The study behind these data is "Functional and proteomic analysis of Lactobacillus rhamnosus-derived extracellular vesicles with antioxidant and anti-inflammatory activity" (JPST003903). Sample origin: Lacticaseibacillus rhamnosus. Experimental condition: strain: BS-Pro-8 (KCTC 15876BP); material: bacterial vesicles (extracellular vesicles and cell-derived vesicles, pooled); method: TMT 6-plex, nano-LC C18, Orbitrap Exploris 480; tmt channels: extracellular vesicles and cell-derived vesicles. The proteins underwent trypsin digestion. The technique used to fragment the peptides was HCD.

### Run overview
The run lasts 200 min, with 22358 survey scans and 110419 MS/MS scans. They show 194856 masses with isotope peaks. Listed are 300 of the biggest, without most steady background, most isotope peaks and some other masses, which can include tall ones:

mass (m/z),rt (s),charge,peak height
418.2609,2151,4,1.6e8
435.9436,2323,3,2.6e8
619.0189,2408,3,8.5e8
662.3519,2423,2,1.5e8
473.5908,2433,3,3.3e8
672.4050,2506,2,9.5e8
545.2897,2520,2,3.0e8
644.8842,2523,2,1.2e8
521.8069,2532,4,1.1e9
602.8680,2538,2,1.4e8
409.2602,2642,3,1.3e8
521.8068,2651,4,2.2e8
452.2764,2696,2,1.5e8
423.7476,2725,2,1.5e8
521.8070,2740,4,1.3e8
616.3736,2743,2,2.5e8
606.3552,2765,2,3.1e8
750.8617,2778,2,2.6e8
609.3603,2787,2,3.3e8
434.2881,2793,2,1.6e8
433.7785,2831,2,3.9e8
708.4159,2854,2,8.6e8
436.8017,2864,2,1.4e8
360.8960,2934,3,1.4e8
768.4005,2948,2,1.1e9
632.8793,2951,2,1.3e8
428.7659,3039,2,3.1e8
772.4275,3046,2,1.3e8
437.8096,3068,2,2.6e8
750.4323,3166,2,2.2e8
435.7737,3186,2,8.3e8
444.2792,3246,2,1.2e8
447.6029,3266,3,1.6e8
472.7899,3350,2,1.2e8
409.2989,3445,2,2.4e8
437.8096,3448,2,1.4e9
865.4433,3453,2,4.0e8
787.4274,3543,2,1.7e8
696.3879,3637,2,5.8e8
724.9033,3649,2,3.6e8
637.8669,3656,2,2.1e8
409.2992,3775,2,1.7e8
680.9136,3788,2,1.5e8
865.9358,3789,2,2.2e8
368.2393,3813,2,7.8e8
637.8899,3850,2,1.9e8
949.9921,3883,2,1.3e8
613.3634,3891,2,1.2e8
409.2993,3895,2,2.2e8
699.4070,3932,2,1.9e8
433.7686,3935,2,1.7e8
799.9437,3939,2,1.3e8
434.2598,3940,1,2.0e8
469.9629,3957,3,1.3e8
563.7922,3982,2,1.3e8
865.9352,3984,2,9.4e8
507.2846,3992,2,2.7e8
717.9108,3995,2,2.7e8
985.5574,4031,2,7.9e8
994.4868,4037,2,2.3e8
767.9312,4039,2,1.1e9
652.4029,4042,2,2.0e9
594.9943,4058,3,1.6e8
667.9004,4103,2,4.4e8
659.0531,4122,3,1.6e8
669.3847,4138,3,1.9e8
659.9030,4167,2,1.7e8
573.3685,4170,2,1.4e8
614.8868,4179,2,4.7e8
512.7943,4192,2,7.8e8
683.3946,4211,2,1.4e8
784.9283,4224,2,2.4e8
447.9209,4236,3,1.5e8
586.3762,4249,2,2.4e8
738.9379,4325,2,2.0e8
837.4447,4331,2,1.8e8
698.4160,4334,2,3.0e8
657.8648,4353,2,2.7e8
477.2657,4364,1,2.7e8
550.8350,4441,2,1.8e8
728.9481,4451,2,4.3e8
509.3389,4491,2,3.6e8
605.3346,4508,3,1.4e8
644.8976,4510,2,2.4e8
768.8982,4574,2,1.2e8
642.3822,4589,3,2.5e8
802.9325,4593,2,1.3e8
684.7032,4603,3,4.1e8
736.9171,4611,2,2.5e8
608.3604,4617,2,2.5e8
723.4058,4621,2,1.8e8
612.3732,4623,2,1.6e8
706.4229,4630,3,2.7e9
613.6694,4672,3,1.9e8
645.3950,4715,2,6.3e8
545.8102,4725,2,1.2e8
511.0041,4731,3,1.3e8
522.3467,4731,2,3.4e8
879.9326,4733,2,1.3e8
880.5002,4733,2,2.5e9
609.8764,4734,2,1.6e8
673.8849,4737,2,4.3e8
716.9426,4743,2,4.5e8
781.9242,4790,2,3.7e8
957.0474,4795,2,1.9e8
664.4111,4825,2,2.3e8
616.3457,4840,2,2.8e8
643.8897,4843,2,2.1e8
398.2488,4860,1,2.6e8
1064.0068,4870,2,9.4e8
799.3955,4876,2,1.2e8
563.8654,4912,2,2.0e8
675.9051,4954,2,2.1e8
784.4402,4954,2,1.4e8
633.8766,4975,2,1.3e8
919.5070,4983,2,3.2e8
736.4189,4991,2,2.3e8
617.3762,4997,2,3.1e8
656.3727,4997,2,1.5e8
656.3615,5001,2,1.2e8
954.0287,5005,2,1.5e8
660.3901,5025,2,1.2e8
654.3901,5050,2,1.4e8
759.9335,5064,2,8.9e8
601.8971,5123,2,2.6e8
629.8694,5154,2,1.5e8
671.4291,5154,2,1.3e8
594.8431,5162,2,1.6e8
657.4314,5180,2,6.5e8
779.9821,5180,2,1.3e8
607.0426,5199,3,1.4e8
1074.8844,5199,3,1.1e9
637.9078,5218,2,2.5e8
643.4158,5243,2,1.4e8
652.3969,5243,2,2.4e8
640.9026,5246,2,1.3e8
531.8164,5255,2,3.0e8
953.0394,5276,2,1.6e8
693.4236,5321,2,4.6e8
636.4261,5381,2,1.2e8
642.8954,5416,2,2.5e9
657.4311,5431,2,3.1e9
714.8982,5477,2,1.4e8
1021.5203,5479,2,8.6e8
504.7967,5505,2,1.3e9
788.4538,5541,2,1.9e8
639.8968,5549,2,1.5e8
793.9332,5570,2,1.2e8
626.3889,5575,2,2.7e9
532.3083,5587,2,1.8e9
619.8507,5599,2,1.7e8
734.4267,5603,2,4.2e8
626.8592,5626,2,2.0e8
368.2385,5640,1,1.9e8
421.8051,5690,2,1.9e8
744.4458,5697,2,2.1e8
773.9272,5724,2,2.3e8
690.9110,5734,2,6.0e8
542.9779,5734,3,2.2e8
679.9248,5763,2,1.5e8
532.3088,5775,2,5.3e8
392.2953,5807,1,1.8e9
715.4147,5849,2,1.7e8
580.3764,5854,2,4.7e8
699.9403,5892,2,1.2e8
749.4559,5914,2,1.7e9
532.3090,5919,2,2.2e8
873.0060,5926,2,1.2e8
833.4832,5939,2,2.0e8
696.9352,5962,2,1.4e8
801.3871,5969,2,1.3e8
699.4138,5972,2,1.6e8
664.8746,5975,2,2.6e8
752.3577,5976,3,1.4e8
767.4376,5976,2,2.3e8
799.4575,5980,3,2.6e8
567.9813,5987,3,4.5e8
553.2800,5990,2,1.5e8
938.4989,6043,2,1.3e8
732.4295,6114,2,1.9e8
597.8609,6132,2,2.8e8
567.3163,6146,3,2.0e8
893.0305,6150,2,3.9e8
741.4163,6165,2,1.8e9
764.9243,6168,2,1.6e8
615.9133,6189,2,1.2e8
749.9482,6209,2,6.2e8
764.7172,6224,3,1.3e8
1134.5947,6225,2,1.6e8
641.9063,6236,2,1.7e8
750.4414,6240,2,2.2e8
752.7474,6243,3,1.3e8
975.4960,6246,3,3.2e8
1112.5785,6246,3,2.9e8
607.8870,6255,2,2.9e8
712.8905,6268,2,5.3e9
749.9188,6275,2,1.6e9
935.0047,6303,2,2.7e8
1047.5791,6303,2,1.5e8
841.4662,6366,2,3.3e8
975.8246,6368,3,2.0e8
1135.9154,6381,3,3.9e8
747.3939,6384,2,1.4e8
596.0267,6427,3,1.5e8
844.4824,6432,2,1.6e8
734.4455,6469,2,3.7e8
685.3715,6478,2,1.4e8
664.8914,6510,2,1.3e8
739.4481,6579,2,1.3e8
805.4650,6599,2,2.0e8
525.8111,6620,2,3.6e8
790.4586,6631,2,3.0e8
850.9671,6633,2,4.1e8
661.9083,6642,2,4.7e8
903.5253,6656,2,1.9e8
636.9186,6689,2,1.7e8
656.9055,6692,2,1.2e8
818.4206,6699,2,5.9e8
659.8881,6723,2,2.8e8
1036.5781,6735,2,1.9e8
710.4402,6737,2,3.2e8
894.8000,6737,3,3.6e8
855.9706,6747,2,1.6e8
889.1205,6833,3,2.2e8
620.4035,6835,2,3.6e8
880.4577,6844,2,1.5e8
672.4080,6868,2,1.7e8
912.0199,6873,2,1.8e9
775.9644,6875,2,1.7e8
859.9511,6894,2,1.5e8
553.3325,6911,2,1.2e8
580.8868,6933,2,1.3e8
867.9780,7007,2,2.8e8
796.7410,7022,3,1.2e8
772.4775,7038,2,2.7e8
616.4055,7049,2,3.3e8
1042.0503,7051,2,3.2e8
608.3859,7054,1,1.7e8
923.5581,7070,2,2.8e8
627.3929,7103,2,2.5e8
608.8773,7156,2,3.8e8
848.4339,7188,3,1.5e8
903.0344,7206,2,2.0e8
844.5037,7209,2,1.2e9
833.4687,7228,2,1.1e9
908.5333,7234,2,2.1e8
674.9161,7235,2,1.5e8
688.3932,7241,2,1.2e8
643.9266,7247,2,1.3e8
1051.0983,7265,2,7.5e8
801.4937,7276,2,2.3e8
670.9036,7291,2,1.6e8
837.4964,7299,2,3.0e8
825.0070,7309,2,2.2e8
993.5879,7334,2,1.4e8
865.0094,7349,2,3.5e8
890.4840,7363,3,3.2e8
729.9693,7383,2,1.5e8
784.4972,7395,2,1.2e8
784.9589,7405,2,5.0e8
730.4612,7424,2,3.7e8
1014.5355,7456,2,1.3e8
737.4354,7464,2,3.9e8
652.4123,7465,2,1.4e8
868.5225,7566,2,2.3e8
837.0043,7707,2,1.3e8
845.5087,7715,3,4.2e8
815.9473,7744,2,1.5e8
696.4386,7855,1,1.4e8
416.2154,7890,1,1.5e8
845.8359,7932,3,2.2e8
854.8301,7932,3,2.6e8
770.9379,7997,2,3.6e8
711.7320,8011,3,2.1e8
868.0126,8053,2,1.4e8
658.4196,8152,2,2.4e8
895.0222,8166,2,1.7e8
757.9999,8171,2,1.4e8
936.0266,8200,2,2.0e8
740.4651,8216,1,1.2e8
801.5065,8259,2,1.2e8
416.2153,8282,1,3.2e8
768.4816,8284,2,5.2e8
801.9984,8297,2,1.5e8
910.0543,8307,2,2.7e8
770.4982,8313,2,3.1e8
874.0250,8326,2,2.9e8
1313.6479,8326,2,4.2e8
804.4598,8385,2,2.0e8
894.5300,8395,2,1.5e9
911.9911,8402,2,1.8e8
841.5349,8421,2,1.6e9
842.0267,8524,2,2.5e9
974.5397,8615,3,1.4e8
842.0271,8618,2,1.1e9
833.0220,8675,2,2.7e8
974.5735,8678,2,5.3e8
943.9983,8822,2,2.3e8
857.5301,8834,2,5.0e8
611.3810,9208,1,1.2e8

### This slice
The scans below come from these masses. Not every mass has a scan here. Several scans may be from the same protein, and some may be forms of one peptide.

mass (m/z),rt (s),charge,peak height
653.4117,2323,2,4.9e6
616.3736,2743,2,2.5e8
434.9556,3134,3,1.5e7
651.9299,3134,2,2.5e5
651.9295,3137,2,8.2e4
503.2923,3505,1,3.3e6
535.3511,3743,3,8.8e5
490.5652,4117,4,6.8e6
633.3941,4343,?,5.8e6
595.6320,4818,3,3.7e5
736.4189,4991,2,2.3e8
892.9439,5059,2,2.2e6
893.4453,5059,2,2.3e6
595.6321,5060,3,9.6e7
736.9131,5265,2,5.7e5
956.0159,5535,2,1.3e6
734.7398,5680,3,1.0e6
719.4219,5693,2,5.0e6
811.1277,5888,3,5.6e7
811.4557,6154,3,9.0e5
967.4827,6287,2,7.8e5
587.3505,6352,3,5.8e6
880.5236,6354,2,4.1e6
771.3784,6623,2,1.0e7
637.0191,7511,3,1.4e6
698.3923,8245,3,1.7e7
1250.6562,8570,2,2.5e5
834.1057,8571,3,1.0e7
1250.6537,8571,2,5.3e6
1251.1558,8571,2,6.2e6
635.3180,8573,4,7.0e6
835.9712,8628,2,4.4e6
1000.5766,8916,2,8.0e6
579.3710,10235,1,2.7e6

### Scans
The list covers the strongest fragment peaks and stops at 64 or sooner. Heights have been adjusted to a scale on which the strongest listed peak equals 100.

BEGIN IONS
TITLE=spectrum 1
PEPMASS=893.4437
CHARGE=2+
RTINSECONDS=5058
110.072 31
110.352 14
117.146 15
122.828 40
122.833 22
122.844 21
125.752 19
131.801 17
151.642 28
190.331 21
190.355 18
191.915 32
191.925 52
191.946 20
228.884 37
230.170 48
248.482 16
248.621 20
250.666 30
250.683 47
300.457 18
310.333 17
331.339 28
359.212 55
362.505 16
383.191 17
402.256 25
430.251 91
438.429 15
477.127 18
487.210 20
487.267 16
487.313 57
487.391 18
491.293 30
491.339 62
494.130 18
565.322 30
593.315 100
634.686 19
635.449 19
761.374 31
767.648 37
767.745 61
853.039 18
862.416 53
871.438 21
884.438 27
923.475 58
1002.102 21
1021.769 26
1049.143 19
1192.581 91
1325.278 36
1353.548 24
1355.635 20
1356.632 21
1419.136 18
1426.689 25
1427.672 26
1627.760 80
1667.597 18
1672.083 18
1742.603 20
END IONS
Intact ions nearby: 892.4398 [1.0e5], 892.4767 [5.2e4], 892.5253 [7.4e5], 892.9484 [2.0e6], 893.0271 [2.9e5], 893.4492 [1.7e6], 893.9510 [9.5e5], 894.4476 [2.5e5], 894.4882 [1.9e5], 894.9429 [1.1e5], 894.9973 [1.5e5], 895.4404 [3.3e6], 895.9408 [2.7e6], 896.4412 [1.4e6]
Possible identities:
  [TMT6plex]-EAYPGDIFYTHSR isolated at M+1 [50%]
  something else [50%]
Protein: ATP synthase subunit alpha (atpA, A0A508Z424), if the peptide is right
Annotation: 923.475 y7, 1192.581 y10, 1355.635 y11, 1426.689 y12, 359.212 b1, 430.251 b2, 593.315 b3, 862.416 b6, 402.256 a2, 565.322 a3, 884.438 parent-NH3^2, 383.191 int(PGDI), 110.072 immonium H, 230.170 tag ion, 1356.632 y11 isotope

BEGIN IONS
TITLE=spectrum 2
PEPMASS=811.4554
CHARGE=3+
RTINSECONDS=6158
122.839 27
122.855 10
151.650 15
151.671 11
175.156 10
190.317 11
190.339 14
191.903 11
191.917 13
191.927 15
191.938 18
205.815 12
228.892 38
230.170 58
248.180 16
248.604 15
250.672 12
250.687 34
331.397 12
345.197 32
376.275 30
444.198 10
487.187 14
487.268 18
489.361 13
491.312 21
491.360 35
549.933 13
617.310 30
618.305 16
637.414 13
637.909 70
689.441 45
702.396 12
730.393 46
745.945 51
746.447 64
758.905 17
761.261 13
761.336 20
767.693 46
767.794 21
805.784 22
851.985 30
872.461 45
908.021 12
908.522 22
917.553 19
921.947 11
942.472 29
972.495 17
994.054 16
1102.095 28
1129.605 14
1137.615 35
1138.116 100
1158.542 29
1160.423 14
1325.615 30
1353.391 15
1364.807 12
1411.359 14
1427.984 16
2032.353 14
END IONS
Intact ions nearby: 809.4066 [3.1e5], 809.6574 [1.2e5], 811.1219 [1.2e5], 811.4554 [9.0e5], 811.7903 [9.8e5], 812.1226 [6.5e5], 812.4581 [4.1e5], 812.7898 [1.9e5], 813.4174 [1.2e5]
Possible identities:
  [TMT6plex]-DTGNLPDTDK[TMT6plex]LDAQ[Deamidated]IK[TMT6plex] [98%]
Protein: ATP synthase subunit alpha (atpA, A0A508Z424)
Annotation: 376.275 y1, 489.361 y2, 689.441 y4, 917.553 y6, 637.909 y7^2, 745.945 y9^2, 851.985 y11^2, 908.522 y12^2, 994.054 y14^2, 345.197 b1, 617.310 b4, 730.393 b5, 942.472 b7, 1158.542 b9, 872.461 b12^2, 972.495 b14^2, 702.396 a5, 805.784 parent-NH3^3, 230.170 tag ion, 746.447 y9^2 isotope

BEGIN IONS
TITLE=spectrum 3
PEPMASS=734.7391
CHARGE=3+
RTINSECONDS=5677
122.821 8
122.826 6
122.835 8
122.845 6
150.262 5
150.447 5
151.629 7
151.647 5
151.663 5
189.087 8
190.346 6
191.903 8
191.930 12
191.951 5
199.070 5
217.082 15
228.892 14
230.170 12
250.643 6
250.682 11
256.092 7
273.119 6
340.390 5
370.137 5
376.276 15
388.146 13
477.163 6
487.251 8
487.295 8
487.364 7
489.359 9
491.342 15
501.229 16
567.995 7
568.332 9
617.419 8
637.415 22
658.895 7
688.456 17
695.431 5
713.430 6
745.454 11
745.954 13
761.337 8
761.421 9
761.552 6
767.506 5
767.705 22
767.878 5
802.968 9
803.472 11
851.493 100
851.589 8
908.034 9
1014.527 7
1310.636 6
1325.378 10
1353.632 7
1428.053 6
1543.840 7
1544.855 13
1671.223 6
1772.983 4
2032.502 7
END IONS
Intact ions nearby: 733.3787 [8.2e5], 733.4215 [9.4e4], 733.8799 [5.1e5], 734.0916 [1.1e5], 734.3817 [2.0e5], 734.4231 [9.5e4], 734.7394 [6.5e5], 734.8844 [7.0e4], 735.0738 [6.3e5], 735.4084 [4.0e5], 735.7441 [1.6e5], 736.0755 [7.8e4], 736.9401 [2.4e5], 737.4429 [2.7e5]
Possible identities:
  DTGNLPDTDK[TMT6plex]LDAQIK[TMT6plex] [99%]
Protein: ATP synthase subunit alpha (atpA, A0A508Z424)
Annotation: 376.276 y1, 489.359 y2, 617.419 y3, 688.456 y4, 637.415 y7^2, 745.454 y9^2, 802.968 y10^2, 851.493 y11^2, 908.034 y12^2, 217.082 b2, 388.146 b4, 501.229 b5, 199.070 b2-H2O, 256.092 b3-H2O, 370.137 b4-H2O, 189.087 a2, 273.119 int(TGN), 230.170 tag ion, 745.954 y9^2 isotope, 803.472 y10^2 isotope

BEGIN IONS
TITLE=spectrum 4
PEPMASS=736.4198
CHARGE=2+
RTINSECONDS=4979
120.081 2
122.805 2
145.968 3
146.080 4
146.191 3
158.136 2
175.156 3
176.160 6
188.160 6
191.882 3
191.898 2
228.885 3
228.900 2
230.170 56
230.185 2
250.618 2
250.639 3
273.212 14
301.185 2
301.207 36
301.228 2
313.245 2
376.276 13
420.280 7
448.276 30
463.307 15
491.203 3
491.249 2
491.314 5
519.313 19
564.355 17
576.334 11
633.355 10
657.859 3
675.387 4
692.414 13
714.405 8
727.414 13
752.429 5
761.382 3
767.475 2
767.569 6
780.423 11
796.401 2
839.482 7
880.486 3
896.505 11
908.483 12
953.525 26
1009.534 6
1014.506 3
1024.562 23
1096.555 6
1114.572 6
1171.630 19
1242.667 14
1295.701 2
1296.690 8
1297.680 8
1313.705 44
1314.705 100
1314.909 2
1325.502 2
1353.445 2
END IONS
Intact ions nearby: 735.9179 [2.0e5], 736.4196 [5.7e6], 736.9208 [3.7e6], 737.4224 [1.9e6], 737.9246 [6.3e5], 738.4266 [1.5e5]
Possible identities:
  [TMT6plex]-AFAGGFQTSK[TMT6plex] [99%]
Protein: ATP synthase subunit alpha (atpA, A0A508Z424)
Annotation: 376.276 y1, 463.307 y2, 564.355 y3, 692.414 y4, 839.482 y5, 896.505 y6, 953.525 y7, 1024.562 y8, 1171.630 y9, 301.207 b1, 448.276 b2, 519.313 b3, 576.334 b4, 633.355 b5, 780.423 b6, 908.483 b7, 1009.534 b8, 1096.555 b9, 675.387 y4-NH3, 273.212 a1, 420.280 a2, 491.314 a3, 752.429 a6, 880.486 a7, 727.414 parent-H2O^2, 120.081 immonium F, 230.170 tag ion

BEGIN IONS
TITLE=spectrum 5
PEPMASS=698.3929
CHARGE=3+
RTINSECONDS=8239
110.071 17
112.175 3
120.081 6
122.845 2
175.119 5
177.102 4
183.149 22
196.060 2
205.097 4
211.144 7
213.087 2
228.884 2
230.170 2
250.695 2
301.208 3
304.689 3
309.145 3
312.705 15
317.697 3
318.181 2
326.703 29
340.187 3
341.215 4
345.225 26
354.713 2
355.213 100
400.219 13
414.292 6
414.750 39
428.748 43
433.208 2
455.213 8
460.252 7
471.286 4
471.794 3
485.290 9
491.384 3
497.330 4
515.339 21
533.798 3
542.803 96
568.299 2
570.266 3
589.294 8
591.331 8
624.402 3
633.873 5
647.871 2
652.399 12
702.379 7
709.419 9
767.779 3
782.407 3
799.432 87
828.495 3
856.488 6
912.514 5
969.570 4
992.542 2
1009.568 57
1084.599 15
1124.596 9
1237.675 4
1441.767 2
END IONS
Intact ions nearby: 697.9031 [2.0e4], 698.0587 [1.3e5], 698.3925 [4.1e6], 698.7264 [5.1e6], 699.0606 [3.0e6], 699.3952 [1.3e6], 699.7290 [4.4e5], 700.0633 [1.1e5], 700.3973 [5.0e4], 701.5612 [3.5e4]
Possible identities:
  [TMT6plex]-ALTHGFLDPIPIEDIGR [99%]
Protein: ATP synthase subunit alpha (atpA, A0A508Z424)
Annotation: 175.119 y1, 345.225 y3, 460.252 y4, 589.294 y5, 702.379 y6, 799.432 y7, 400.219 y7^2, 912.514 y8, 1009.568 y9, 1124.596 y10, 1237.675 y11, 1441.767 y13, 301.208 b1, 414.292 b2, 515.339 b3, 652.399 b4, 326.703 b4^2, 709.419 b5, 355.213 b5^2, 856.488 b6, 428.748 b6^2, 969.570 b7, 485.290 b7^2, 1084.599 b8, 542.803 b8^2, 591.331 b9^2, 647.871 b10^2, 782.407 y7-NH3, 992.542 y9-NH3, 497.330 b3-H2O, 317.697 b4-H2O^2, 533.798 b8-H2O^2, 624.402 a4, 828.495 a6, 177.102 int(GF-CO), 183.149 int(PI-CO), 205.097 int(GF), 211.144 int(PI), 213.087 int(DP), 318.181 int(GFL), 340.187 int(PIE), 433.208 int(GFLD), 455.213 int(PIED), 568.299 int(PIEDI), 110.071 immonium H, 120.081 immonium F, 230.170 tag ion

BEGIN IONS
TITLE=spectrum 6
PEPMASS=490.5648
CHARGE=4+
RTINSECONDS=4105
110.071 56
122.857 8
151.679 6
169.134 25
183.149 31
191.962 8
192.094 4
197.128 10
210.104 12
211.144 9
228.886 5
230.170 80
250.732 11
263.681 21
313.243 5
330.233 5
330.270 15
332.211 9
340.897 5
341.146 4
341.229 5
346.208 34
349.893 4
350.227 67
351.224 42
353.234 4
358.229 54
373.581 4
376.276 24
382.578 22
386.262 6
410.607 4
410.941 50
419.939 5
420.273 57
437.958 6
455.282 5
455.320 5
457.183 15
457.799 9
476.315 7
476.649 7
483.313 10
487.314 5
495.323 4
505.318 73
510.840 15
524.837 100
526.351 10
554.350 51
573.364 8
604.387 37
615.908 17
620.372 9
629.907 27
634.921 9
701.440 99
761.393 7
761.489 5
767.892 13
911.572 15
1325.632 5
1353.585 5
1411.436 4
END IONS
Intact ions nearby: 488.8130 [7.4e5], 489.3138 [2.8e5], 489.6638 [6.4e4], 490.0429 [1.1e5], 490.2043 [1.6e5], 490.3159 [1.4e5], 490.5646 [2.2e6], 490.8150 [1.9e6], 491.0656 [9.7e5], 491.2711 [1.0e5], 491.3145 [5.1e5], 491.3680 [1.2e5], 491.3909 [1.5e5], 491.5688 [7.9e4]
Possible identities:
  [TMT6plex]-QPVHK[TMT6plex]PLPVEK[TMT6plex] [99%]
Protein: ATP synthase subunit alpha (atpA, A0A508Z424)
Annotation: 376.276 y1, 505.318 y2, 604.387 y3, 701.440 y4, 351.224 y4^2, 911.572 y6, 634.921 y7^2, 358.229 b1, 455.282 b2, 554.350 b3, 346.208 b4^2, 524.837 b5^2, 350.227 b5^3, 573.364 b6^2, 382.578 b6^3, 629.907 b7^2, 420.273 b7^3, 330.233 a1, 526.351 a3, 169.134 int(PV-CO), 183.149 int(PL-CO), 197.128 int(PV), 211.144 int(PL), 455.320 int(K[TMT6plex]P), 495.323 int(HK[TMT6plex]), 110.071 immonium H, 230.170 tag ion

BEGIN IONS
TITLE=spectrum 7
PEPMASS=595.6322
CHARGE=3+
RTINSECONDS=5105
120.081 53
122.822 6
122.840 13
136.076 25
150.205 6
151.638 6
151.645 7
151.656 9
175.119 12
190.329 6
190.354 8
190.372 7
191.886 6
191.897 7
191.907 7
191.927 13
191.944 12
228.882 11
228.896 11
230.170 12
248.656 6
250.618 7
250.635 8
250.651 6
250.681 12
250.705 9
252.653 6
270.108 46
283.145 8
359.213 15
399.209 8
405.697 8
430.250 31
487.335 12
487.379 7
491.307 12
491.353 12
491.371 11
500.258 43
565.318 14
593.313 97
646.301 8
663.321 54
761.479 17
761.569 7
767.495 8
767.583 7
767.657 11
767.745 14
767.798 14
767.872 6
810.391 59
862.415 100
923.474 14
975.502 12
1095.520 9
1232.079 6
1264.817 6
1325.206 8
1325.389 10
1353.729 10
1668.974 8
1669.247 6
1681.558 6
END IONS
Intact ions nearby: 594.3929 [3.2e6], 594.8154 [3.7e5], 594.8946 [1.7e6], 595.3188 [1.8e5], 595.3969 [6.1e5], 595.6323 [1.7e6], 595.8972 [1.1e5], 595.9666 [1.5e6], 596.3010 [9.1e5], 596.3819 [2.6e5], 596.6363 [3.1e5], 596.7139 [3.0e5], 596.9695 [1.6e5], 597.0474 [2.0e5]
Possible identities:
  [TMT6plex]-EAYPGDIFYTHSR [99%]
Protein: ATP synthase subunit alpha (atpA, A0A508Z424)
Annotation: 175.119 y1, 399.209 y3, 500.258 y4, 250.635 y4^2, 663.321 y5, 810.391 y6, 405.697 y6^2, 923.474 y7, 1095.520 y9, 359.213 b1, 430.250 b2, 593.313 b3, 862.415 b6, 975.502 b7, 646.301 y5-NH3, 565.318 a3, 270.108 int(PGD), 120.081 immonium F, 136.076 immonium Y, 230.170 tag ion

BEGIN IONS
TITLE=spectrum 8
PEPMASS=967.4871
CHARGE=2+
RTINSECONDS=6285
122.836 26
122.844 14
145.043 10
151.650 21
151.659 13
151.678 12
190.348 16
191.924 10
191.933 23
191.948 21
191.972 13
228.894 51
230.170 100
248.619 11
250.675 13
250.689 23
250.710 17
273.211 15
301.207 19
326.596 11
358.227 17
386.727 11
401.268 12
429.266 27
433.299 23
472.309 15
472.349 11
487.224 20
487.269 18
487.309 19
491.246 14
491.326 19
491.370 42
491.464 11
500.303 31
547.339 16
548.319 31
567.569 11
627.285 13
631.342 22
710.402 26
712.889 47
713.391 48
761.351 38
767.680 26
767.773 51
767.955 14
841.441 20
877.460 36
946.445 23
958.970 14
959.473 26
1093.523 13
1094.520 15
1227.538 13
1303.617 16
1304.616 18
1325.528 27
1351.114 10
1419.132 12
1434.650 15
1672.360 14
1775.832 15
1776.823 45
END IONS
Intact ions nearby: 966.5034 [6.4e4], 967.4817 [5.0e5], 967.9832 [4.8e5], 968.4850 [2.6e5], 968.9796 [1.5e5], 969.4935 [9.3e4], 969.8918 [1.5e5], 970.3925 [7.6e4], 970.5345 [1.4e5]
Possible identities:
  [TMT6plex]-AGAAMGEEFMYNGK[TMT6plex] [99%]
Protein: ATP synthase subunit alpha (atpA, A0A508Z424)
Annotation: 433.299 y2, 547.339 y3, 710.402 y4, 841.441 y5, 1303.617 y9, 1434.650 y10, 301.207 b1, 358.227 b2, 429.266 b3, 500.303 b4, 631.342 b5, 946.445 b8, 1093.523 b9, 273.211 a1, 401.268 a3, 472.309 a4, 958.970 parent-NH3^2, 230.170 tag ion, 959.473 parent-NH3^2 isotope, 1094.520 b9 isotope, 1304.616 y9 isotope

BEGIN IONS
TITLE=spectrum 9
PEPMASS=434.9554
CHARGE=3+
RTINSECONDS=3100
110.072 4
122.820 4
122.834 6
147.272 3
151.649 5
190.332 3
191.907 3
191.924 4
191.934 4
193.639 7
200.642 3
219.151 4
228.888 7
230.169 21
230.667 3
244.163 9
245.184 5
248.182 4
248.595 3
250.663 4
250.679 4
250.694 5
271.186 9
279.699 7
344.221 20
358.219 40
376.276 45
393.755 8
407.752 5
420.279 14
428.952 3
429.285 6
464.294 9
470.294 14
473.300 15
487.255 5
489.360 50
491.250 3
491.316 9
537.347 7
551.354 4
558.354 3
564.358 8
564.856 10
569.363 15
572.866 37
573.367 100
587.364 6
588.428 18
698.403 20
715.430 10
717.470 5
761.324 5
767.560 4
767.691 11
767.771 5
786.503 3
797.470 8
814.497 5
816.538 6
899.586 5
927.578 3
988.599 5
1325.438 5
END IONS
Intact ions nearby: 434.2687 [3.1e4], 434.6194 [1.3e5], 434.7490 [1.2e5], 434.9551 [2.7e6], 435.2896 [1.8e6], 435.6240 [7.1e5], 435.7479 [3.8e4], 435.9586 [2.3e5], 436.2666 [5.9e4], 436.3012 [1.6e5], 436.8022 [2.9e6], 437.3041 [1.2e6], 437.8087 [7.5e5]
Possible identities:
  [TMT6plex]-RTVEVLK[TMT6plex] [99%]
Protein: ATP synthase subunit alpha (atpA, A0A508Z424)
Annotation: 376.276 y1, 489.360 y2, 245.184 y2^2, 588.428 y3, 717.470 y4, 816.538 y5, 193.639 b1^2, 244.163 b2^2, 715.430 b4, 358.219 b4^2, 814.497 b5, 407.752 b5^2, 927.578 b6, 464.294 b6^2, 470.294 b2-NH3, 569.363 b3-NH3, 698.403 b4-NH3, 797.470 b5-NH3, 786.503 a5, 899.586 a6, 428.952 parent-H2O^3, 230.169 tag ion

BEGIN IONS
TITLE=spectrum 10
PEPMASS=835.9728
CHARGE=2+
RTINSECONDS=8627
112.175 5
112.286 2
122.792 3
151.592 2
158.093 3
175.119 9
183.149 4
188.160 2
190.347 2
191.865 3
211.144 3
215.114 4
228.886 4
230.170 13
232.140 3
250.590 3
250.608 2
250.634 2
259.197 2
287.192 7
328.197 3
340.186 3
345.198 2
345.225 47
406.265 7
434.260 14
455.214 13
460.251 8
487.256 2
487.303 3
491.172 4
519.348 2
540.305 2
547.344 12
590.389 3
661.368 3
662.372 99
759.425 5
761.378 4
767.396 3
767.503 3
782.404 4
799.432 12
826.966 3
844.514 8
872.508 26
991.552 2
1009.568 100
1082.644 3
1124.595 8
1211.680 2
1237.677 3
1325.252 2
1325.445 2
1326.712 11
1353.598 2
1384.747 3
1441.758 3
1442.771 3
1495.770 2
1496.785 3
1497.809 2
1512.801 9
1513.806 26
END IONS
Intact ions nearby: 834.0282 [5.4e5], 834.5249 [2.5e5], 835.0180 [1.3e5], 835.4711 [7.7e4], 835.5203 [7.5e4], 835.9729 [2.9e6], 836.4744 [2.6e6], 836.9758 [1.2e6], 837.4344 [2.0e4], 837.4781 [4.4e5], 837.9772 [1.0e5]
Against scan 5, this peptide measures about 422.23 Da lighter. Shared peaks include that scan's y1, y3, y4, y7, y9, y10 and y11. Shifted by that mass: scan 5's b5 to 287.192 (b1 here), b6 to 434.260 (b2 here), b7 to 547.344 (b3 here), b8 to 662.372 (b4 here).
Possible identities:
  [TMT6plex]-GFLDPIPIEDIGR [99%]
Protein: ATP synthase subunit alpha (atpA, A0A508Z424)
Annotation: 175.119 y1, 232.140 y2, 345.225 y3, 460.251 y4, 799.432 y7, 1009.568 y9, 1124.595 y10, 1237.677 y11, 1384.747 y12, 287.192 b1, 434.260 b2, 547.344 b3, 662.372 b4, 759.425 b5, 872.508 b6, 1082.644 b8, 1211.680 b9, 1326.712 b10, 158.093 y1-NH3, 215.114 y2-NH3, 328.197 y3-NH3, 782.404 y7-NH3, 991.552 y9-H2O, 259.197 a1, 406.265 a2, 519.348 a3, 844.514 a6, 826.966 parent-H2O^2, 183.149 int(PI-CO), 211.144 int(PI), 340.186 int(PIE), 455.214 int(PIED), 230.170 tag ion

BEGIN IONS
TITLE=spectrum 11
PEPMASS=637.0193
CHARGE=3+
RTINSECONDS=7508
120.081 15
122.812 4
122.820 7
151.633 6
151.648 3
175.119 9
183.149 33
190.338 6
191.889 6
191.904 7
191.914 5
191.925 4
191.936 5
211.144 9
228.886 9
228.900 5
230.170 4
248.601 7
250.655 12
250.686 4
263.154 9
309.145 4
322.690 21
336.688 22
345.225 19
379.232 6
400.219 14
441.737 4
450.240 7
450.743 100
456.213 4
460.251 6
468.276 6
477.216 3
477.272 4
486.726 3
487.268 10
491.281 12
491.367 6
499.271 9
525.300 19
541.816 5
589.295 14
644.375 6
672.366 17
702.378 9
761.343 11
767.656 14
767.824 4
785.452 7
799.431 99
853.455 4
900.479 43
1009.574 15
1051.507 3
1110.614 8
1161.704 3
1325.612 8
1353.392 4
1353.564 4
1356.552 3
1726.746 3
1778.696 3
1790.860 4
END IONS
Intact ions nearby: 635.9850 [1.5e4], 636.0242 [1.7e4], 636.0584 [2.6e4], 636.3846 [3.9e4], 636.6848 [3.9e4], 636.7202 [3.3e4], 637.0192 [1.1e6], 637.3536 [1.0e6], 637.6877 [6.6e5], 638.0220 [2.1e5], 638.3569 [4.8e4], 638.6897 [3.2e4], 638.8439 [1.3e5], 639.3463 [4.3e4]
Against scan 5, the neutral mass is about 184.12 Da lighter. Recurring here: scan 5's y1, y3, y4, y5, y6, y7, y7^2 and y9. Shifted by that mass, divided by the ion's charge: that scan's b4 to 468.276 (b2 here), b5 to 525.300 (b3 here), b5^2 to 263.154 (b3^2 here), b6 to 672.366 (b4 here), b6^2 to 336.688 (b4^2 here).
Possible identities:
  [TMT6plex]-THGFLDPIPIEDIGR [99%]
Protein: ATP synthase subunit alpha (atpA, A0A508Z424)
Annotation: 175.119 y1, 345.225 y3, 460.251 y4, 589.295 y5, 702.378 y6, 799.431 y7, 400.219 y7^2, 1009.574 y9, 468.276 b2, 525.300 b3, 263.154 b3^2, 672.366 b4, 336.688 b4^2, 785.452 b5, 900.479 b6, 450.743 b6^2, 499.271 b7^2, 1110.614 b8, 441.737 b6-H2O^2, 644.375 a4, 183.149 int(PI-CO), 211.144 int(PI), 120.081 immonium F, 230.170 tag ion

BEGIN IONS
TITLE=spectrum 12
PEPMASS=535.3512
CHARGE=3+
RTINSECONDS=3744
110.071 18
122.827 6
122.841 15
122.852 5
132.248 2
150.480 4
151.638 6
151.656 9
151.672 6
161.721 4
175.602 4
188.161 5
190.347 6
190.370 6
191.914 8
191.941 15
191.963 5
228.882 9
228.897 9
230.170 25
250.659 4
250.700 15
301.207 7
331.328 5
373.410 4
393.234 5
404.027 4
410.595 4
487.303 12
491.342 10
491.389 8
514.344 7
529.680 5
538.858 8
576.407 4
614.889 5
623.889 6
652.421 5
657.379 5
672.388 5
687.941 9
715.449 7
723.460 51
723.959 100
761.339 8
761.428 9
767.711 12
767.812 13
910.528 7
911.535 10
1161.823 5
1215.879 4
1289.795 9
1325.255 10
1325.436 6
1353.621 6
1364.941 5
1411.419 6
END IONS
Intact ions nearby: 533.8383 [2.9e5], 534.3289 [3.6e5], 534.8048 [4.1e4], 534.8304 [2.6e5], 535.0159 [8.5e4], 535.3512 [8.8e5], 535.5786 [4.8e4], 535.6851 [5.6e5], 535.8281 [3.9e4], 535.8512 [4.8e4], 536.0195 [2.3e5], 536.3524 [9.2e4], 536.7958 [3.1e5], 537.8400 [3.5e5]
Possible identities:
  [TMT6plex]-AQVETLK[TMT6plex]K[TMT6plex] [90%]
Protein: ATP synthase subunit alpha (atpA, A0A508Z424)
Annotation: 538.858 y5^2, 652.421 y7^2, 301.207 b1, 657.379 b4, 614.889 b7^2, 529.680 parent-NH3^3, 230.170 tag ion

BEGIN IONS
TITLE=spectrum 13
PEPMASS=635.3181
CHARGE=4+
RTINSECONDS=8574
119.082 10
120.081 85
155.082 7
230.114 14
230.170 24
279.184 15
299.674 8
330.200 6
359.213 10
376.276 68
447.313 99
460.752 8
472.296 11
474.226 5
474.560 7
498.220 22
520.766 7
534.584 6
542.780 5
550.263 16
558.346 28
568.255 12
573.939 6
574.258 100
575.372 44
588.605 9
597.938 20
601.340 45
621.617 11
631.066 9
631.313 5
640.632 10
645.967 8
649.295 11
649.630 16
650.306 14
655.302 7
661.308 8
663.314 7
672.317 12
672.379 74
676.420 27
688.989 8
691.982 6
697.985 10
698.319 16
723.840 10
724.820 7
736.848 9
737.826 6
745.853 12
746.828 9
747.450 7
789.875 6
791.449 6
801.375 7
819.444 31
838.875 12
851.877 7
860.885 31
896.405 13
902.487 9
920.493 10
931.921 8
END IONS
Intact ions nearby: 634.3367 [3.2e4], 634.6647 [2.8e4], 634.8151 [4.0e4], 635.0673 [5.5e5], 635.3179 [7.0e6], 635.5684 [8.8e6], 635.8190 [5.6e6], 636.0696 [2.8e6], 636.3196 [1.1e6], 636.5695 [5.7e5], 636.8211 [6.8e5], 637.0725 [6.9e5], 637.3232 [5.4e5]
Possible identities:
  [TMT6plex]-ELEAFTQFGSDLDAATQAK[TMT6plex] with a calcium ion in place of two protons (+37.947 Da); the site is not settled [90%]
Protein: ATP synthase subunit alpha (atpA, A0A508Z424)
Annotation: 376.276 y1, 447.313 y2, 575.372 y3, 676.420 y4, 747.450 y5, 542.780 y8^2, 672.317 y11^2, 745.853 y12^2, 359.213 b1, 472.296 b2, 601.340 b3, 672.379 b4, 819.444 b5, 920.493 b6, 558.346 y3-NH3, 330.200 y4-NH3^2, 663.314 y11-H2O^2, 736.848 y12-H2O^2, 801.375 y13-NH3^2, 902.487 b6-H2O, 791.449 a5, 631.066 parent-NH3^4, 230.114 int(TQ), 120.081 immonium F, 230.170 tag ion, 631.313 parent-NH3^4 isotope

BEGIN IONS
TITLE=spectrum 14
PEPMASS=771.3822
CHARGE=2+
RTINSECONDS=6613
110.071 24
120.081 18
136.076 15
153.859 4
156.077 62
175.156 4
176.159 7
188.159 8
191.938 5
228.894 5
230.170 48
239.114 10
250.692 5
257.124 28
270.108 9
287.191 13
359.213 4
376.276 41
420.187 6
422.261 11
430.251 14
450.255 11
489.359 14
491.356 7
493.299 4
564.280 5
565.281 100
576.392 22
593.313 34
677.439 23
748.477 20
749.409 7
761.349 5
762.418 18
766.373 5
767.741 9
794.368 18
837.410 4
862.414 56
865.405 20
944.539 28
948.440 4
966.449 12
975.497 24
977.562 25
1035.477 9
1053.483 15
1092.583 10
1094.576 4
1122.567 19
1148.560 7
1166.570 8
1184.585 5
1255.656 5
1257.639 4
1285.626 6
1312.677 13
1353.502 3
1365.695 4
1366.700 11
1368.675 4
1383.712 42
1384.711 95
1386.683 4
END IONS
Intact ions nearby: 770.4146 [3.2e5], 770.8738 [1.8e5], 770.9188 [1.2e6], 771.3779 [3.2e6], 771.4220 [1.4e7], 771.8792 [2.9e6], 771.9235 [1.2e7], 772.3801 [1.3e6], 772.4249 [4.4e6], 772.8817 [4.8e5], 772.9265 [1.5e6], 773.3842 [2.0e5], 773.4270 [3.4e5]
Against scan 7, this peptide measures about 243.12 Da lighter. Recurring here: that scan's b1, b2, b3, b6 and b7. Moved by the same mass: scan 7's y5 to 420.187 (y3 here).
Possible identities:
  [TMT6plex]-EAYPGDIFYTH [99%]
Protein: ATP synthase subunit alpha (atpA, A0A508Z424)
Annotation: 156.077 y1, 257.124 y2, 420.187 y3, 359.213 b1, 430.251 b2, 593.313 b3, 862.414 b6, 975.497 b7, 1122.567 b8, 1285.626 b9, 1386.683 b10, 239.114 y2-H2O, 1368.675 b10-H2O, 1094.576 a8, 1257.639 a9, 270.108 int(PGD), 110.071 immonium H, 120.081 immonium F, 136.076 immonium Y, 230.170 tag ion

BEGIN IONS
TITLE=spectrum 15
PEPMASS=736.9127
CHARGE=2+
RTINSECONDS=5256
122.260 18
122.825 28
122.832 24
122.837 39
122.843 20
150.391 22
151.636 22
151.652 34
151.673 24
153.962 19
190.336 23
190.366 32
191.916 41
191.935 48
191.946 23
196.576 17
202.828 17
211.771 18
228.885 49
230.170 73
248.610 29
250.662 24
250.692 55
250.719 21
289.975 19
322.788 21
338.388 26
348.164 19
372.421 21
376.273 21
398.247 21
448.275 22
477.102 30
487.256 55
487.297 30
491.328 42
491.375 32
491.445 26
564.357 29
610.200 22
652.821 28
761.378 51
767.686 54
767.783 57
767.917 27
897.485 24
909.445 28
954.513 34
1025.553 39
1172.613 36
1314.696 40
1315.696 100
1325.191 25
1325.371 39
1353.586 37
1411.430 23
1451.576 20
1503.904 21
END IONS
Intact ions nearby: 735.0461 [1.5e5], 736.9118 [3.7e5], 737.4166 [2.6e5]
Against scan 4, the neutral mass is about 0.99 Da heavier. Shared peaks include scan 4's b2, y1 and y3. Shifted by that mass: that scan's y6 to 897.485, y7 to 954.513, y8 to 1025.553, y9 to 1172.613.
Possible identities:
  [TMT6plex]-AFAGGFQ[Deamidated]TSK[TMT6plex] [80%]
  something else [20%]
Protein: ATP synthase subunit alpha (atpA, A0A508Z424), if the peptide is right
Annotation: 376.273 y1, 564.357 y3, 897.485 y6, 954.513 y7, 1025.553 y8, 1172.613 y9, 448.275 b2, 230.170 tag ion

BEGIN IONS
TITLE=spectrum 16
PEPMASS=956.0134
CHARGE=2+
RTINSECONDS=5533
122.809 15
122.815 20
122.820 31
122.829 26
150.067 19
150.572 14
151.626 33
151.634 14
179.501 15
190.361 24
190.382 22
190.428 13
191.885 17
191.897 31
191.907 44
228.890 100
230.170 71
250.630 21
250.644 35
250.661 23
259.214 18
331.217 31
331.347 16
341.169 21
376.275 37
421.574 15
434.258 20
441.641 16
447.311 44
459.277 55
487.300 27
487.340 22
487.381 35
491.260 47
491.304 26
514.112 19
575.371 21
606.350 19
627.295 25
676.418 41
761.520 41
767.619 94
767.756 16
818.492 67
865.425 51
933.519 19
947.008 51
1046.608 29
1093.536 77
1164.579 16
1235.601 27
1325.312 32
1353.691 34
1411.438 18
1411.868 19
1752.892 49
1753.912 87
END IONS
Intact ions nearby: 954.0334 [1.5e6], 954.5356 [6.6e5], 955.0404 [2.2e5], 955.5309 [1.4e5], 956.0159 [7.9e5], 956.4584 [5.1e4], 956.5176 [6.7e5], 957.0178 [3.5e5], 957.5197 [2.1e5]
Compared with scan 13, this peptide measures about 627.23 Da lighter. Shared peaks include that scan's y1, y2, y3 and y4.
Possible identities:
  [TMT6plex]-TQFGSDLDAATQAK[TMT6plex] [99%]
Protein: ATP synthase subunit alpha (atpA, A0A508Z424)
Annotation: 376.275 y1, 447.311 y2, 575.371 y3, 676.418 y4, 818.492 y6, 933.519 y7, 1046.608 y8, 331.217 b1, 459.277 b2, 606.350 b3, 865.425 b6, 1093.536 b8, 1164.579 b9, 1235.601 b10, 947.008 parent-H2O^2, 230.170 tag ion

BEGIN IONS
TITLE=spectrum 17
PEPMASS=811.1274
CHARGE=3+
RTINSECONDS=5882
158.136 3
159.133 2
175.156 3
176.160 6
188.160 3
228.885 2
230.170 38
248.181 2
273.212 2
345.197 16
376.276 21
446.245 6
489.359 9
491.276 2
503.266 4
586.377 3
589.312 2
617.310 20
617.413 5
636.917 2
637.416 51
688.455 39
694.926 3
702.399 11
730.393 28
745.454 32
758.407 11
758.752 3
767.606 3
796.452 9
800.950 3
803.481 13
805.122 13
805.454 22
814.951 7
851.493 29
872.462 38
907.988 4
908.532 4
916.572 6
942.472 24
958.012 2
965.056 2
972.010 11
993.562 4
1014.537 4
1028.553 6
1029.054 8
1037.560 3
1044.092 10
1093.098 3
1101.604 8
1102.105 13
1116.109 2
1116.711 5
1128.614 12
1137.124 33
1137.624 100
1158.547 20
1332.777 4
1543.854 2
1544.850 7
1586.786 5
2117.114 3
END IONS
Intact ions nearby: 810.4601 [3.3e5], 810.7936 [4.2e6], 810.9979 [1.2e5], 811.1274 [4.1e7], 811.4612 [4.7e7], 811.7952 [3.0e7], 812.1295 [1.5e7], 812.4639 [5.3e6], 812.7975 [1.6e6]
Against scan 3, this peptide measures about 229.16 Da heavier. Shared peaks include that scan's y1, y2, y3, y4, y7^2, y9^2 and y11^2. Shifted by that mass: scan 3's b2 to 446.245, b4 to 617.310, b5 to 730.393.
Possible identities:
  [TMT6plex]-DTGNLPDTDK[TMT6plex]LDAQIK[TMT6plex] [99%]
Protein: ATP synthase subunit alpha (atpA, A0A508Z424)
Annotation: 376.276 y1, 489.359 y2, 617.413 y3, 688.455 y4, 803.481 y5, 916.572 y6, 637.416 y7^2, 694.926 y8^2, 745.454 y9^2, 851.493 y11^2, 965.056 y13^2, 993.562 y14^2, 1044.092 y15^2, 345.197 b1, 446.245 b2, 503.266 b3, 617.310 b4, 730.393 b5, 942.472 b7, 1158.547 b9, 758.407 b10^2, 814.951 b11^2, 872.462 b12^2, 907.988 b13^2, 972.010 b14^2, 1028.553 b15^2, 589.312 a4, 702.399 a5, 805.122 parent-H2O^3, 805.454 parent-NH3^3, 586.377 int(DK[TMT6plex]L), 230.170 tag ion, 1029.054 b15^2 isotope

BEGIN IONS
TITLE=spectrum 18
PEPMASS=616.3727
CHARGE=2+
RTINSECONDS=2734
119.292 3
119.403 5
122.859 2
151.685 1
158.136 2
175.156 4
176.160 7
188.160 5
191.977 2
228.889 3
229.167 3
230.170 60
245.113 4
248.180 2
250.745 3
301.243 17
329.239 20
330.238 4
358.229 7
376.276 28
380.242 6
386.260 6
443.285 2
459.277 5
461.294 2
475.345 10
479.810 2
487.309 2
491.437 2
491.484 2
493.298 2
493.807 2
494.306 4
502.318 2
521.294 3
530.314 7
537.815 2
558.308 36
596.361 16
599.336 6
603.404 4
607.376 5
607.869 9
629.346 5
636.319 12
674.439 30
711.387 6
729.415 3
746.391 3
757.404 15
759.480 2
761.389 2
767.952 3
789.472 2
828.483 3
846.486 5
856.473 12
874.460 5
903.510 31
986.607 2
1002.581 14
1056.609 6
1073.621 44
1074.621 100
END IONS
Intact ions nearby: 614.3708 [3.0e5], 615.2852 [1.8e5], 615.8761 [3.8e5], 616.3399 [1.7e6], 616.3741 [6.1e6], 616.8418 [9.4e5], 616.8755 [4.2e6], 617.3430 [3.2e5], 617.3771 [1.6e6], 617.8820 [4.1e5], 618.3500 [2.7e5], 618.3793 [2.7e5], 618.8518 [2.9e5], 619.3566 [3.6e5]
Possible identities:
  [TMT6plex]-VGGDAQVK[TMT6plex] [99%]
Protein: ATP synthase subunit alpha (atpA, A0A508Z424)
Annotation: 376.276 y1, 475.345 y2, 603.404 y3, 674.439 y4, 789.472 y5, 846.486 y6, 903.510 y7, 329.239 b1, 386.260 b2, 443.285 b3, 558.308 b4, 629.346 b5, 757.404 b6, 856.473 b7, 828.483 y6-H2O, 301.243 a1, 530.314 a4, 230.170 tag ion

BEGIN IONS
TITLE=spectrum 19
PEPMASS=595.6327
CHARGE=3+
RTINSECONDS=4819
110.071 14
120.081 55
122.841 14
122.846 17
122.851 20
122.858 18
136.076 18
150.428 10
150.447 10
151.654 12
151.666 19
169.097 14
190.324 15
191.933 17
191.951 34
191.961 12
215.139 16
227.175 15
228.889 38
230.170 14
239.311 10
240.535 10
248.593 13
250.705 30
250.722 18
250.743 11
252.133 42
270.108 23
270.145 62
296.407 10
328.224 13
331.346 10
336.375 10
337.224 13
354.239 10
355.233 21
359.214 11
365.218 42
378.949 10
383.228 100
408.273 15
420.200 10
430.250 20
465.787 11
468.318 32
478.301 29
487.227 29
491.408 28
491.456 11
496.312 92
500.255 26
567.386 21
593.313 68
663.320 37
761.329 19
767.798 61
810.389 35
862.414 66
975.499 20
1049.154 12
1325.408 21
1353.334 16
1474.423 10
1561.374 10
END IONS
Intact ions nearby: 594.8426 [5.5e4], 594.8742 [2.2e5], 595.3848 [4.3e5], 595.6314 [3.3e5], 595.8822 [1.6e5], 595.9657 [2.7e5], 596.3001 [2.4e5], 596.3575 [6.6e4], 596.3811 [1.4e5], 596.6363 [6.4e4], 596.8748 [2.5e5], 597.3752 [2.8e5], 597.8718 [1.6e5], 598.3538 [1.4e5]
Same precursor as scan 7, but 5 min earlier. The peaks in common include that scan's b1, b2, b3, b6, b7, y4, y5 and y6.
Possible identities:
  [TMT6plex]-EAYPGDIFYTHSR [99%]
Protein: ATP synthase subunit alpha (atpA, A0A508Z424)
Annotation: 500.255 y4, 663.320 y5, 810.389 y6, 359.214 b1, 430.250 b2, 593.313 b3, 862.414 b6, 975.499 b7, 270.108 int(PGD), 110.071 immonium H, 120.081 immonium F, 136.076 immonium Y, 230.170 tag ion

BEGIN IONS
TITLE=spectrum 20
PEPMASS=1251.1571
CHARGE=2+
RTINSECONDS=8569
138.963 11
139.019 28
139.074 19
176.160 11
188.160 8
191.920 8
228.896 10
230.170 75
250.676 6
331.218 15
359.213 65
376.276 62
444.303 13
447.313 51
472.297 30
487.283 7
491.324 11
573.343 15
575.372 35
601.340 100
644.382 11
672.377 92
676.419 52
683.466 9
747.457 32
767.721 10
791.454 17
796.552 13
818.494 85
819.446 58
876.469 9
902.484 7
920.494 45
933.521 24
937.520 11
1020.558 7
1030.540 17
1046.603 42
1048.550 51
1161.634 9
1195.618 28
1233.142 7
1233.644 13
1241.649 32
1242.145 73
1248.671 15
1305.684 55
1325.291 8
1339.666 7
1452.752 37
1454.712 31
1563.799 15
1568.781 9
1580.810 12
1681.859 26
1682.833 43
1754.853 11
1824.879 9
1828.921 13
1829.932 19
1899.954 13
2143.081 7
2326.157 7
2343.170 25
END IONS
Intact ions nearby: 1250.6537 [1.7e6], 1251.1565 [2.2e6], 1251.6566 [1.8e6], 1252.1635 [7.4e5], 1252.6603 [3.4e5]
Possible identities:
  [TMT6plex]-ELEAFTQFGSDLDAATQAK[TMT6plex] isolated at M+1 [99%]
Protein: ATP synthase subunit alpha (atpA, A0A508Z424)
Annotation: 376.276 y1, 447.313 y2, 575.372 y3, 676.419 y4, 747.457 y5, 818.494 y6, 933.521 y7, 1046.603 y8, 1161.634 y9, 1248.671 y10, 1305.684 y11, 1452.752 y12, 1580.810 y13, 1681.859 y14, 1828.921 y15, 1899.954 y16, 359.213 b1, 472.297 b2, 601.340 b3, 672.377 b4, 819.446 b5, 920.494 b6, 1048.550 b7, 1195.618 b8, 1339.666 b10, 1454.712 b11, 1824.879 b15, 1563.799 y13-NH3, 902.484 b6-H2O, 1030.540 b7-H2O, 331.218 a1, 444.303 a2, 573.343 a3, 644.382 a4, 791.454 a5, 1020.558 a7, 1241.649 parent-H2O^2, 1242.145 parent-NH3^2, 230.170 tag ion, 1829.932 y15 isotope

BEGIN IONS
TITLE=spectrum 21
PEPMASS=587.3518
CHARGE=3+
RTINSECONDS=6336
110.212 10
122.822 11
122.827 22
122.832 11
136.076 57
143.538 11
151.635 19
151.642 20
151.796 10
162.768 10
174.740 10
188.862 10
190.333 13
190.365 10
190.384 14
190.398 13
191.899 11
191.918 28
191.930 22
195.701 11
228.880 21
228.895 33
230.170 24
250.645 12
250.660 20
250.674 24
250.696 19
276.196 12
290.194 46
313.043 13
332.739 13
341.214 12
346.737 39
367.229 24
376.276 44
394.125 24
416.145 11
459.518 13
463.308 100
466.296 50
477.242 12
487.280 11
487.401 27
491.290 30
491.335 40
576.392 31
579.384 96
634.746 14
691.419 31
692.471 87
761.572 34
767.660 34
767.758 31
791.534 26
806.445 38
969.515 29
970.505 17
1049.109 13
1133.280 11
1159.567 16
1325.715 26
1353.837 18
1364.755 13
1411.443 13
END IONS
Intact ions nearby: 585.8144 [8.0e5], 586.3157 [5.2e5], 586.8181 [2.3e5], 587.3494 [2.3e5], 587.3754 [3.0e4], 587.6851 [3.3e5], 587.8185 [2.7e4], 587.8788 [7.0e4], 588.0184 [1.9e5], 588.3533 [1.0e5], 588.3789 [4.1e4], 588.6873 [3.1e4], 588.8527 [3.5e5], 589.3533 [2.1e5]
Possible identities:
  [TMT6plex]-HVLIVYDDLSK[TMT6plex] [99%]
Protein: ATP synthase subunit alpha (atpA, A0A508Z424)
Annotation: 376.276 y1, 463.308 y2, 576.392 y3, 691.419 y4, 806.445 y5, 969.515 y6, 367.229 b1, 466.296 b2, 579.384 b3, 290.194 b3^2, 692.471 b4, 346.737 b4^2, 791.534 b5, 394.125 int(YDD), 136.076 immonium Y, 230.170 tag ion

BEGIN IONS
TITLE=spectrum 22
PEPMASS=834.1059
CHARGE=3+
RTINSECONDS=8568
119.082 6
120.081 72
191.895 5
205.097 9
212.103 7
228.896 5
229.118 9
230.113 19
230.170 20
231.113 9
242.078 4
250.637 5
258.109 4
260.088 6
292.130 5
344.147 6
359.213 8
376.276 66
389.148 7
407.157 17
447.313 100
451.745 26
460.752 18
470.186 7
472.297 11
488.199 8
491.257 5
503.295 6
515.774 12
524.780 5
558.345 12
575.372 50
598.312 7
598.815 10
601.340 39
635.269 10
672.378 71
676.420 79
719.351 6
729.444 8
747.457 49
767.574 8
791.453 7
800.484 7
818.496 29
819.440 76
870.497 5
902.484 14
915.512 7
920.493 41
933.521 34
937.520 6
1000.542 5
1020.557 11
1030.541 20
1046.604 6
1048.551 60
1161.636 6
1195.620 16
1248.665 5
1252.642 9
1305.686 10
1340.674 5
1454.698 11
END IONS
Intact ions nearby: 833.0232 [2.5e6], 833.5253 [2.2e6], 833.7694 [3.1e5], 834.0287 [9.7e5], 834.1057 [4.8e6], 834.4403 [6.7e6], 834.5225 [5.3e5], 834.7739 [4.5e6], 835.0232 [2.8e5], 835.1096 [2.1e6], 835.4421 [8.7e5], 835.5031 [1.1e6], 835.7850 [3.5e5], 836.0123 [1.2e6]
Against scan 13, this peptide measures about 37.95 Da lighter. Shared peaks include that scan's b4, b5, b6, y1, y2, y3, y4 and y5.
Possible identities:
  [TMT6plex]-ELEAFTQFGSDLDAATQAK[TMT6plex] [99%]
Protein: ATP synthase subunit alpha (atpA, A0A508Z424)
Annotation: 376.276 y1, 447.313 y2, 575.372 y3, 676.420 y4, 747.457 y5, 818.496 y6, 933.521 y7, 1046.604 y8, 1161.636 y9, 1248.665 y10, 1305.686 y11, 359.213 b1, 472.297 b2, 601.340 b3, 672.378 b4, 819.440 b5, 920.493 b6, 1048.551 b7, 1195.620 b8, 1252.642 b9, 1454.698 b11, 558.345 y3-NH3, 729.444 y5-H2O, 800.484 y6-H2O, 915.512 y7-H2O, 902.484 b6-H2O, 1030.541 b7-H2O, 791.453 a5, 1020.557 a7, 205.097 int(FG), 212.103 int(TQ-H2O), 229.118 int(DL), 230.113 int(TQ), 242.078 int(GSD-H2O), 258.109 int(DAA), 260.088 int(GSD), 292.130 int(FGS), 344.147 int(DLD), 407.157 int(FGSD), 120.081 immonium F, 230.170 tag ion

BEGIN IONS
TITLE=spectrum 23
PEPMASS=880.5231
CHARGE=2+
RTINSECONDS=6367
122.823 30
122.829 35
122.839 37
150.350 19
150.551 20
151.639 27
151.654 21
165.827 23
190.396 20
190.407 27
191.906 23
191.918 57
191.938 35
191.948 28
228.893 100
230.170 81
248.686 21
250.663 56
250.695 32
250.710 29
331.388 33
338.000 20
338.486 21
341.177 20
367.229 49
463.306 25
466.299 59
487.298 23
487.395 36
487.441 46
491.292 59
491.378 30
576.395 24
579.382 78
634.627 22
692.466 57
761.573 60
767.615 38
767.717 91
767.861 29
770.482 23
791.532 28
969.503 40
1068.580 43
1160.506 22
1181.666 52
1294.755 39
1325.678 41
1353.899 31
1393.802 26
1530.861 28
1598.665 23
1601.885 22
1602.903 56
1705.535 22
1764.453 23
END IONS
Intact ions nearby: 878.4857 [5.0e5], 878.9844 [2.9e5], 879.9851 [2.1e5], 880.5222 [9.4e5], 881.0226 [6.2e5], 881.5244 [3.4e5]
The same neutral mass as scan 21, at another charge. Shared peaks include that scan's b1, b2, b3, b4, b5, y2, y3 and y6.
Possible identities:
  [TMT6plex]-HVLIVYDDLSK[TMT6plex] [99%]
Protein: ATP synthase subunit alpha (atpA, A0A508Z424)
Annotation: 463.306 y2, 576.395 y3, 969.503 y6, 1068.580 y7, 1181.666 y8, 1294.755 y9, 1393.802 y10, 367.229 b1, 466.299 b2, 579.382 b3, 692.466 b4, 791.532 b5, 230.170 tag ion

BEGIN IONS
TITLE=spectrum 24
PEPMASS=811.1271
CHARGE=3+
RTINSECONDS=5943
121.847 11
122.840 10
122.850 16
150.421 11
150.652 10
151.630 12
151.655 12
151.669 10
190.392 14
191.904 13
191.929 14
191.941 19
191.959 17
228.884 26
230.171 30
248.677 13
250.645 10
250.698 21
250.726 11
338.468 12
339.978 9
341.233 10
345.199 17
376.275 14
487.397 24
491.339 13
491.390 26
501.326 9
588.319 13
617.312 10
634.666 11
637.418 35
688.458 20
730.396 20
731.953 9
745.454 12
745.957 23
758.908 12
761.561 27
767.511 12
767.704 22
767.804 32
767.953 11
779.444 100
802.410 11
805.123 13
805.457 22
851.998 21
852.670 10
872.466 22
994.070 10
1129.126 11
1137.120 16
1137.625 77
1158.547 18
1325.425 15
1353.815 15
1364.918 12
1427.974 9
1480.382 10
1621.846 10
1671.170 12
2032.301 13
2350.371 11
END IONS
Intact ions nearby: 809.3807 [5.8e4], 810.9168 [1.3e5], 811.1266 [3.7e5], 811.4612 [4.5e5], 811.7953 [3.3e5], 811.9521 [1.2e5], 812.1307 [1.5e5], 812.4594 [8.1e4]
The same precursor as scan 17. Recurring here: that scan's b4, b5, b9, b12^2, y1, y4, y7^2 and y9^2.
Possible identities:
  [TMT6plex]-DTGNLPDTDK[TMT6plex]LDAQIK[TMT6plex] [90%]
Protein: ATP synthase subunit alpha (atpA, A0A508Z424)
Annotation: 376.275 y1, 688.458 y4, 637.418 y7^2, 745.454 y9^2, 345.199 b1, 617.312 b4, 730.396 b5, 1158.547 b9, 872.466 b12^2, 805.123 parent-H2O^3, 805.457 parent-NH3^3, 230.171 tag ion

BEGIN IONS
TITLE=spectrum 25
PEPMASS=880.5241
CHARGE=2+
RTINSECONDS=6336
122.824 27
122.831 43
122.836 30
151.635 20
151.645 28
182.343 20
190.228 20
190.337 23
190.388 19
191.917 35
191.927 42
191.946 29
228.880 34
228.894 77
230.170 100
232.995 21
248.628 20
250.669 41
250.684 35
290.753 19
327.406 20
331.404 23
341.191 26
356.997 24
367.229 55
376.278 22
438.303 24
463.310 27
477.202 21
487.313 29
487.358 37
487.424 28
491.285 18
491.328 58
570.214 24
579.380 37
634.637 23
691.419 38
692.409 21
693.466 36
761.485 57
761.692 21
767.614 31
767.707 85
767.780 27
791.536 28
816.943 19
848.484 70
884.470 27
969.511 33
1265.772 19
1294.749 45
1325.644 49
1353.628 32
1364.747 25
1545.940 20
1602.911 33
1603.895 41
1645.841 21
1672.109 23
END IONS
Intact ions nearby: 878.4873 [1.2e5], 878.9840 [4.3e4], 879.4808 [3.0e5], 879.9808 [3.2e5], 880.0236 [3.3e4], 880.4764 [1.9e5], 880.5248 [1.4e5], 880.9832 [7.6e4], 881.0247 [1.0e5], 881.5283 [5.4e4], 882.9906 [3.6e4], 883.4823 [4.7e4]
The same neutral mass as scan 21, in a different charge state and at about the same time. The peaks in common include that scan's b1, b3, b5, y1, y2, y4 and y6.
Possible identities:
  [TMT6plex]-HVLIVYDDLSK[TMT6plex] [99%]
Protein: ATP synthase subunit alpha (atpA, A0A508Z424)
Annotation: 376.278 y1, 463.310 y2, 691.419 y4, 969.511 y6, 1294.749 y9, 367.229 b1, 579.380 b3, 791.536 b5, 438.303 a2, 230.170 tag ion

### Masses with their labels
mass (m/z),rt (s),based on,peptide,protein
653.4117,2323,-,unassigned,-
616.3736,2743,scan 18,[TMT6plex]-VGGDAQVK[TMT6plex],atpA
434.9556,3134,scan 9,[TMT6plex]-RTVEVLK[TMT6plex],atpA
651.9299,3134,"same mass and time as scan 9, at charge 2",[TMT6plex]-RTVEVLK[TMT6plex],atpA
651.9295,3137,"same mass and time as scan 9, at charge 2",[TMT6plex]-RTVEVLK[TMT6plex],atpA
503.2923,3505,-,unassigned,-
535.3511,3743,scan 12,[TMT6plex]-AQVETLK[TMT6plex]K[TMT6plex],atpA
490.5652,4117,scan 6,[TMT6plex]-QPVHK[TMT6plex]PLPVEK[TMT6plex],atpA
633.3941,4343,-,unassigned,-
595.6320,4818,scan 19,[TMT6plex]-EAYPGDIFYTHSR,atpA
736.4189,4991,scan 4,[TMT6plex]-AFAGGFQTSK[TMT6plex],atpA
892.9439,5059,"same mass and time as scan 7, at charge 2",[TMT6plex]-EAYPGDIFYTHSR,atpA
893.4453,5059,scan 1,[TMT6plex]-EAYPGDIFYTHSR isolated at M+1 (only a guess),"atpA, if the peptide is right"
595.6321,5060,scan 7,[TMT6plex]-EAYPGDIFYTHSR,atpA
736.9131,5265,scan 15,[TMT6plex]-AFAGGFQ[Deamidated]TSK[TMT6plex] (uncertain),"atpA, if the peptide is right"
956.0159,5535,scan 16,[TMT6plex]-TQFGSDLDAATQAK[TMT6plex],atpA
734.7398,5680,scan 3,DTGNLPDTDK[TMT6plex]LDAQIK[TMT6plex],atpA
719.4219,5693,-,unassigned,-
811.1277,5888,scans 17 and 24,[TMT6plex]-DTGNLPDTDK[TMT6plex]LDAQIK[TMT6plex],atpA
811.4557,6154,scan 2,[TMT6plex]-DTGNLPDTDK[TMT6plex]LDAQ[Deamidated]IK[TMT6plex],atpA
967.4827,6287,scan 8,[TMT6plex]-AGAAMGEEFMYNGK[TMT6plex],atpA
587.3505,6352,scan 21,[TMT6plex]-HVLIVYDDLSK[TMT6plex],atpA
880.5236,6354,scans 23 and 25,[TMT6plex]-HVLIVYDDLSK[TMT6plex],atpA
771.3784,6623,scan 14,[TMT6plex]-EAYPGDIFYTH,atpA
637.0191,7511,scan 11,[TMT6plex]-THGFLDPIPIEDIGR,atpA
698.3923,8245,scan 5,[TMT6plex]-ALTHGFLDPIPIEDIGR,atpA
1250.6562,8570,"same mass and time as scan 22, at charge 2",[TMT6plex]-ELEAFTQFGSDLDAATQAK[TMT6plex],atpA
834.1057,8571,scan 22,[TMT6plex]-ELEAFTQFGSDLDAATQAK[TMT6plex],atpA
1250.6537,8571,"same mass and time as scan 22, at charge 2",[TMT6plex]-ELEAFTQFGSDLDAATQAK[TMT6plex],atpA
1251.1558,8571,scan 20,[TMT6plex]-ELEAFTQFGSDLDAATQAK[TMT6plex] isolated at M+1,atpA
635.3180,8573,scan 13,"[TMT6plex]-ELEAFTQFGSDLDAATQAK[TMT6plex] plus a calcium ion in place of two protons (+37.947 Da), site not determined",atpA
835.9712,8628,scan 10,[TMT6plex]-GFLDPIPIEDIGR,atpA
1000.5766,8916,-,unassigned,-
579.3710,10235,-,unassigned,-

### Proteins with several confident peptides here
- Scans 2, 3, 4, 5, 6, 7, 8, 9, 10, 11, 12, 13, 14, 16, 17, 18, 19, 20, 21, 22, 23, 24 and 25: 15 peptides of ATP synthase subunit alpha (atpA, A0A508Z424). These scans cover residues 207-214, 241-265, 284-296, 366-373, 391-409, 415-432, 439-455 and 477-502 of its 509 residues. Scans 1 and 15 may belong here too.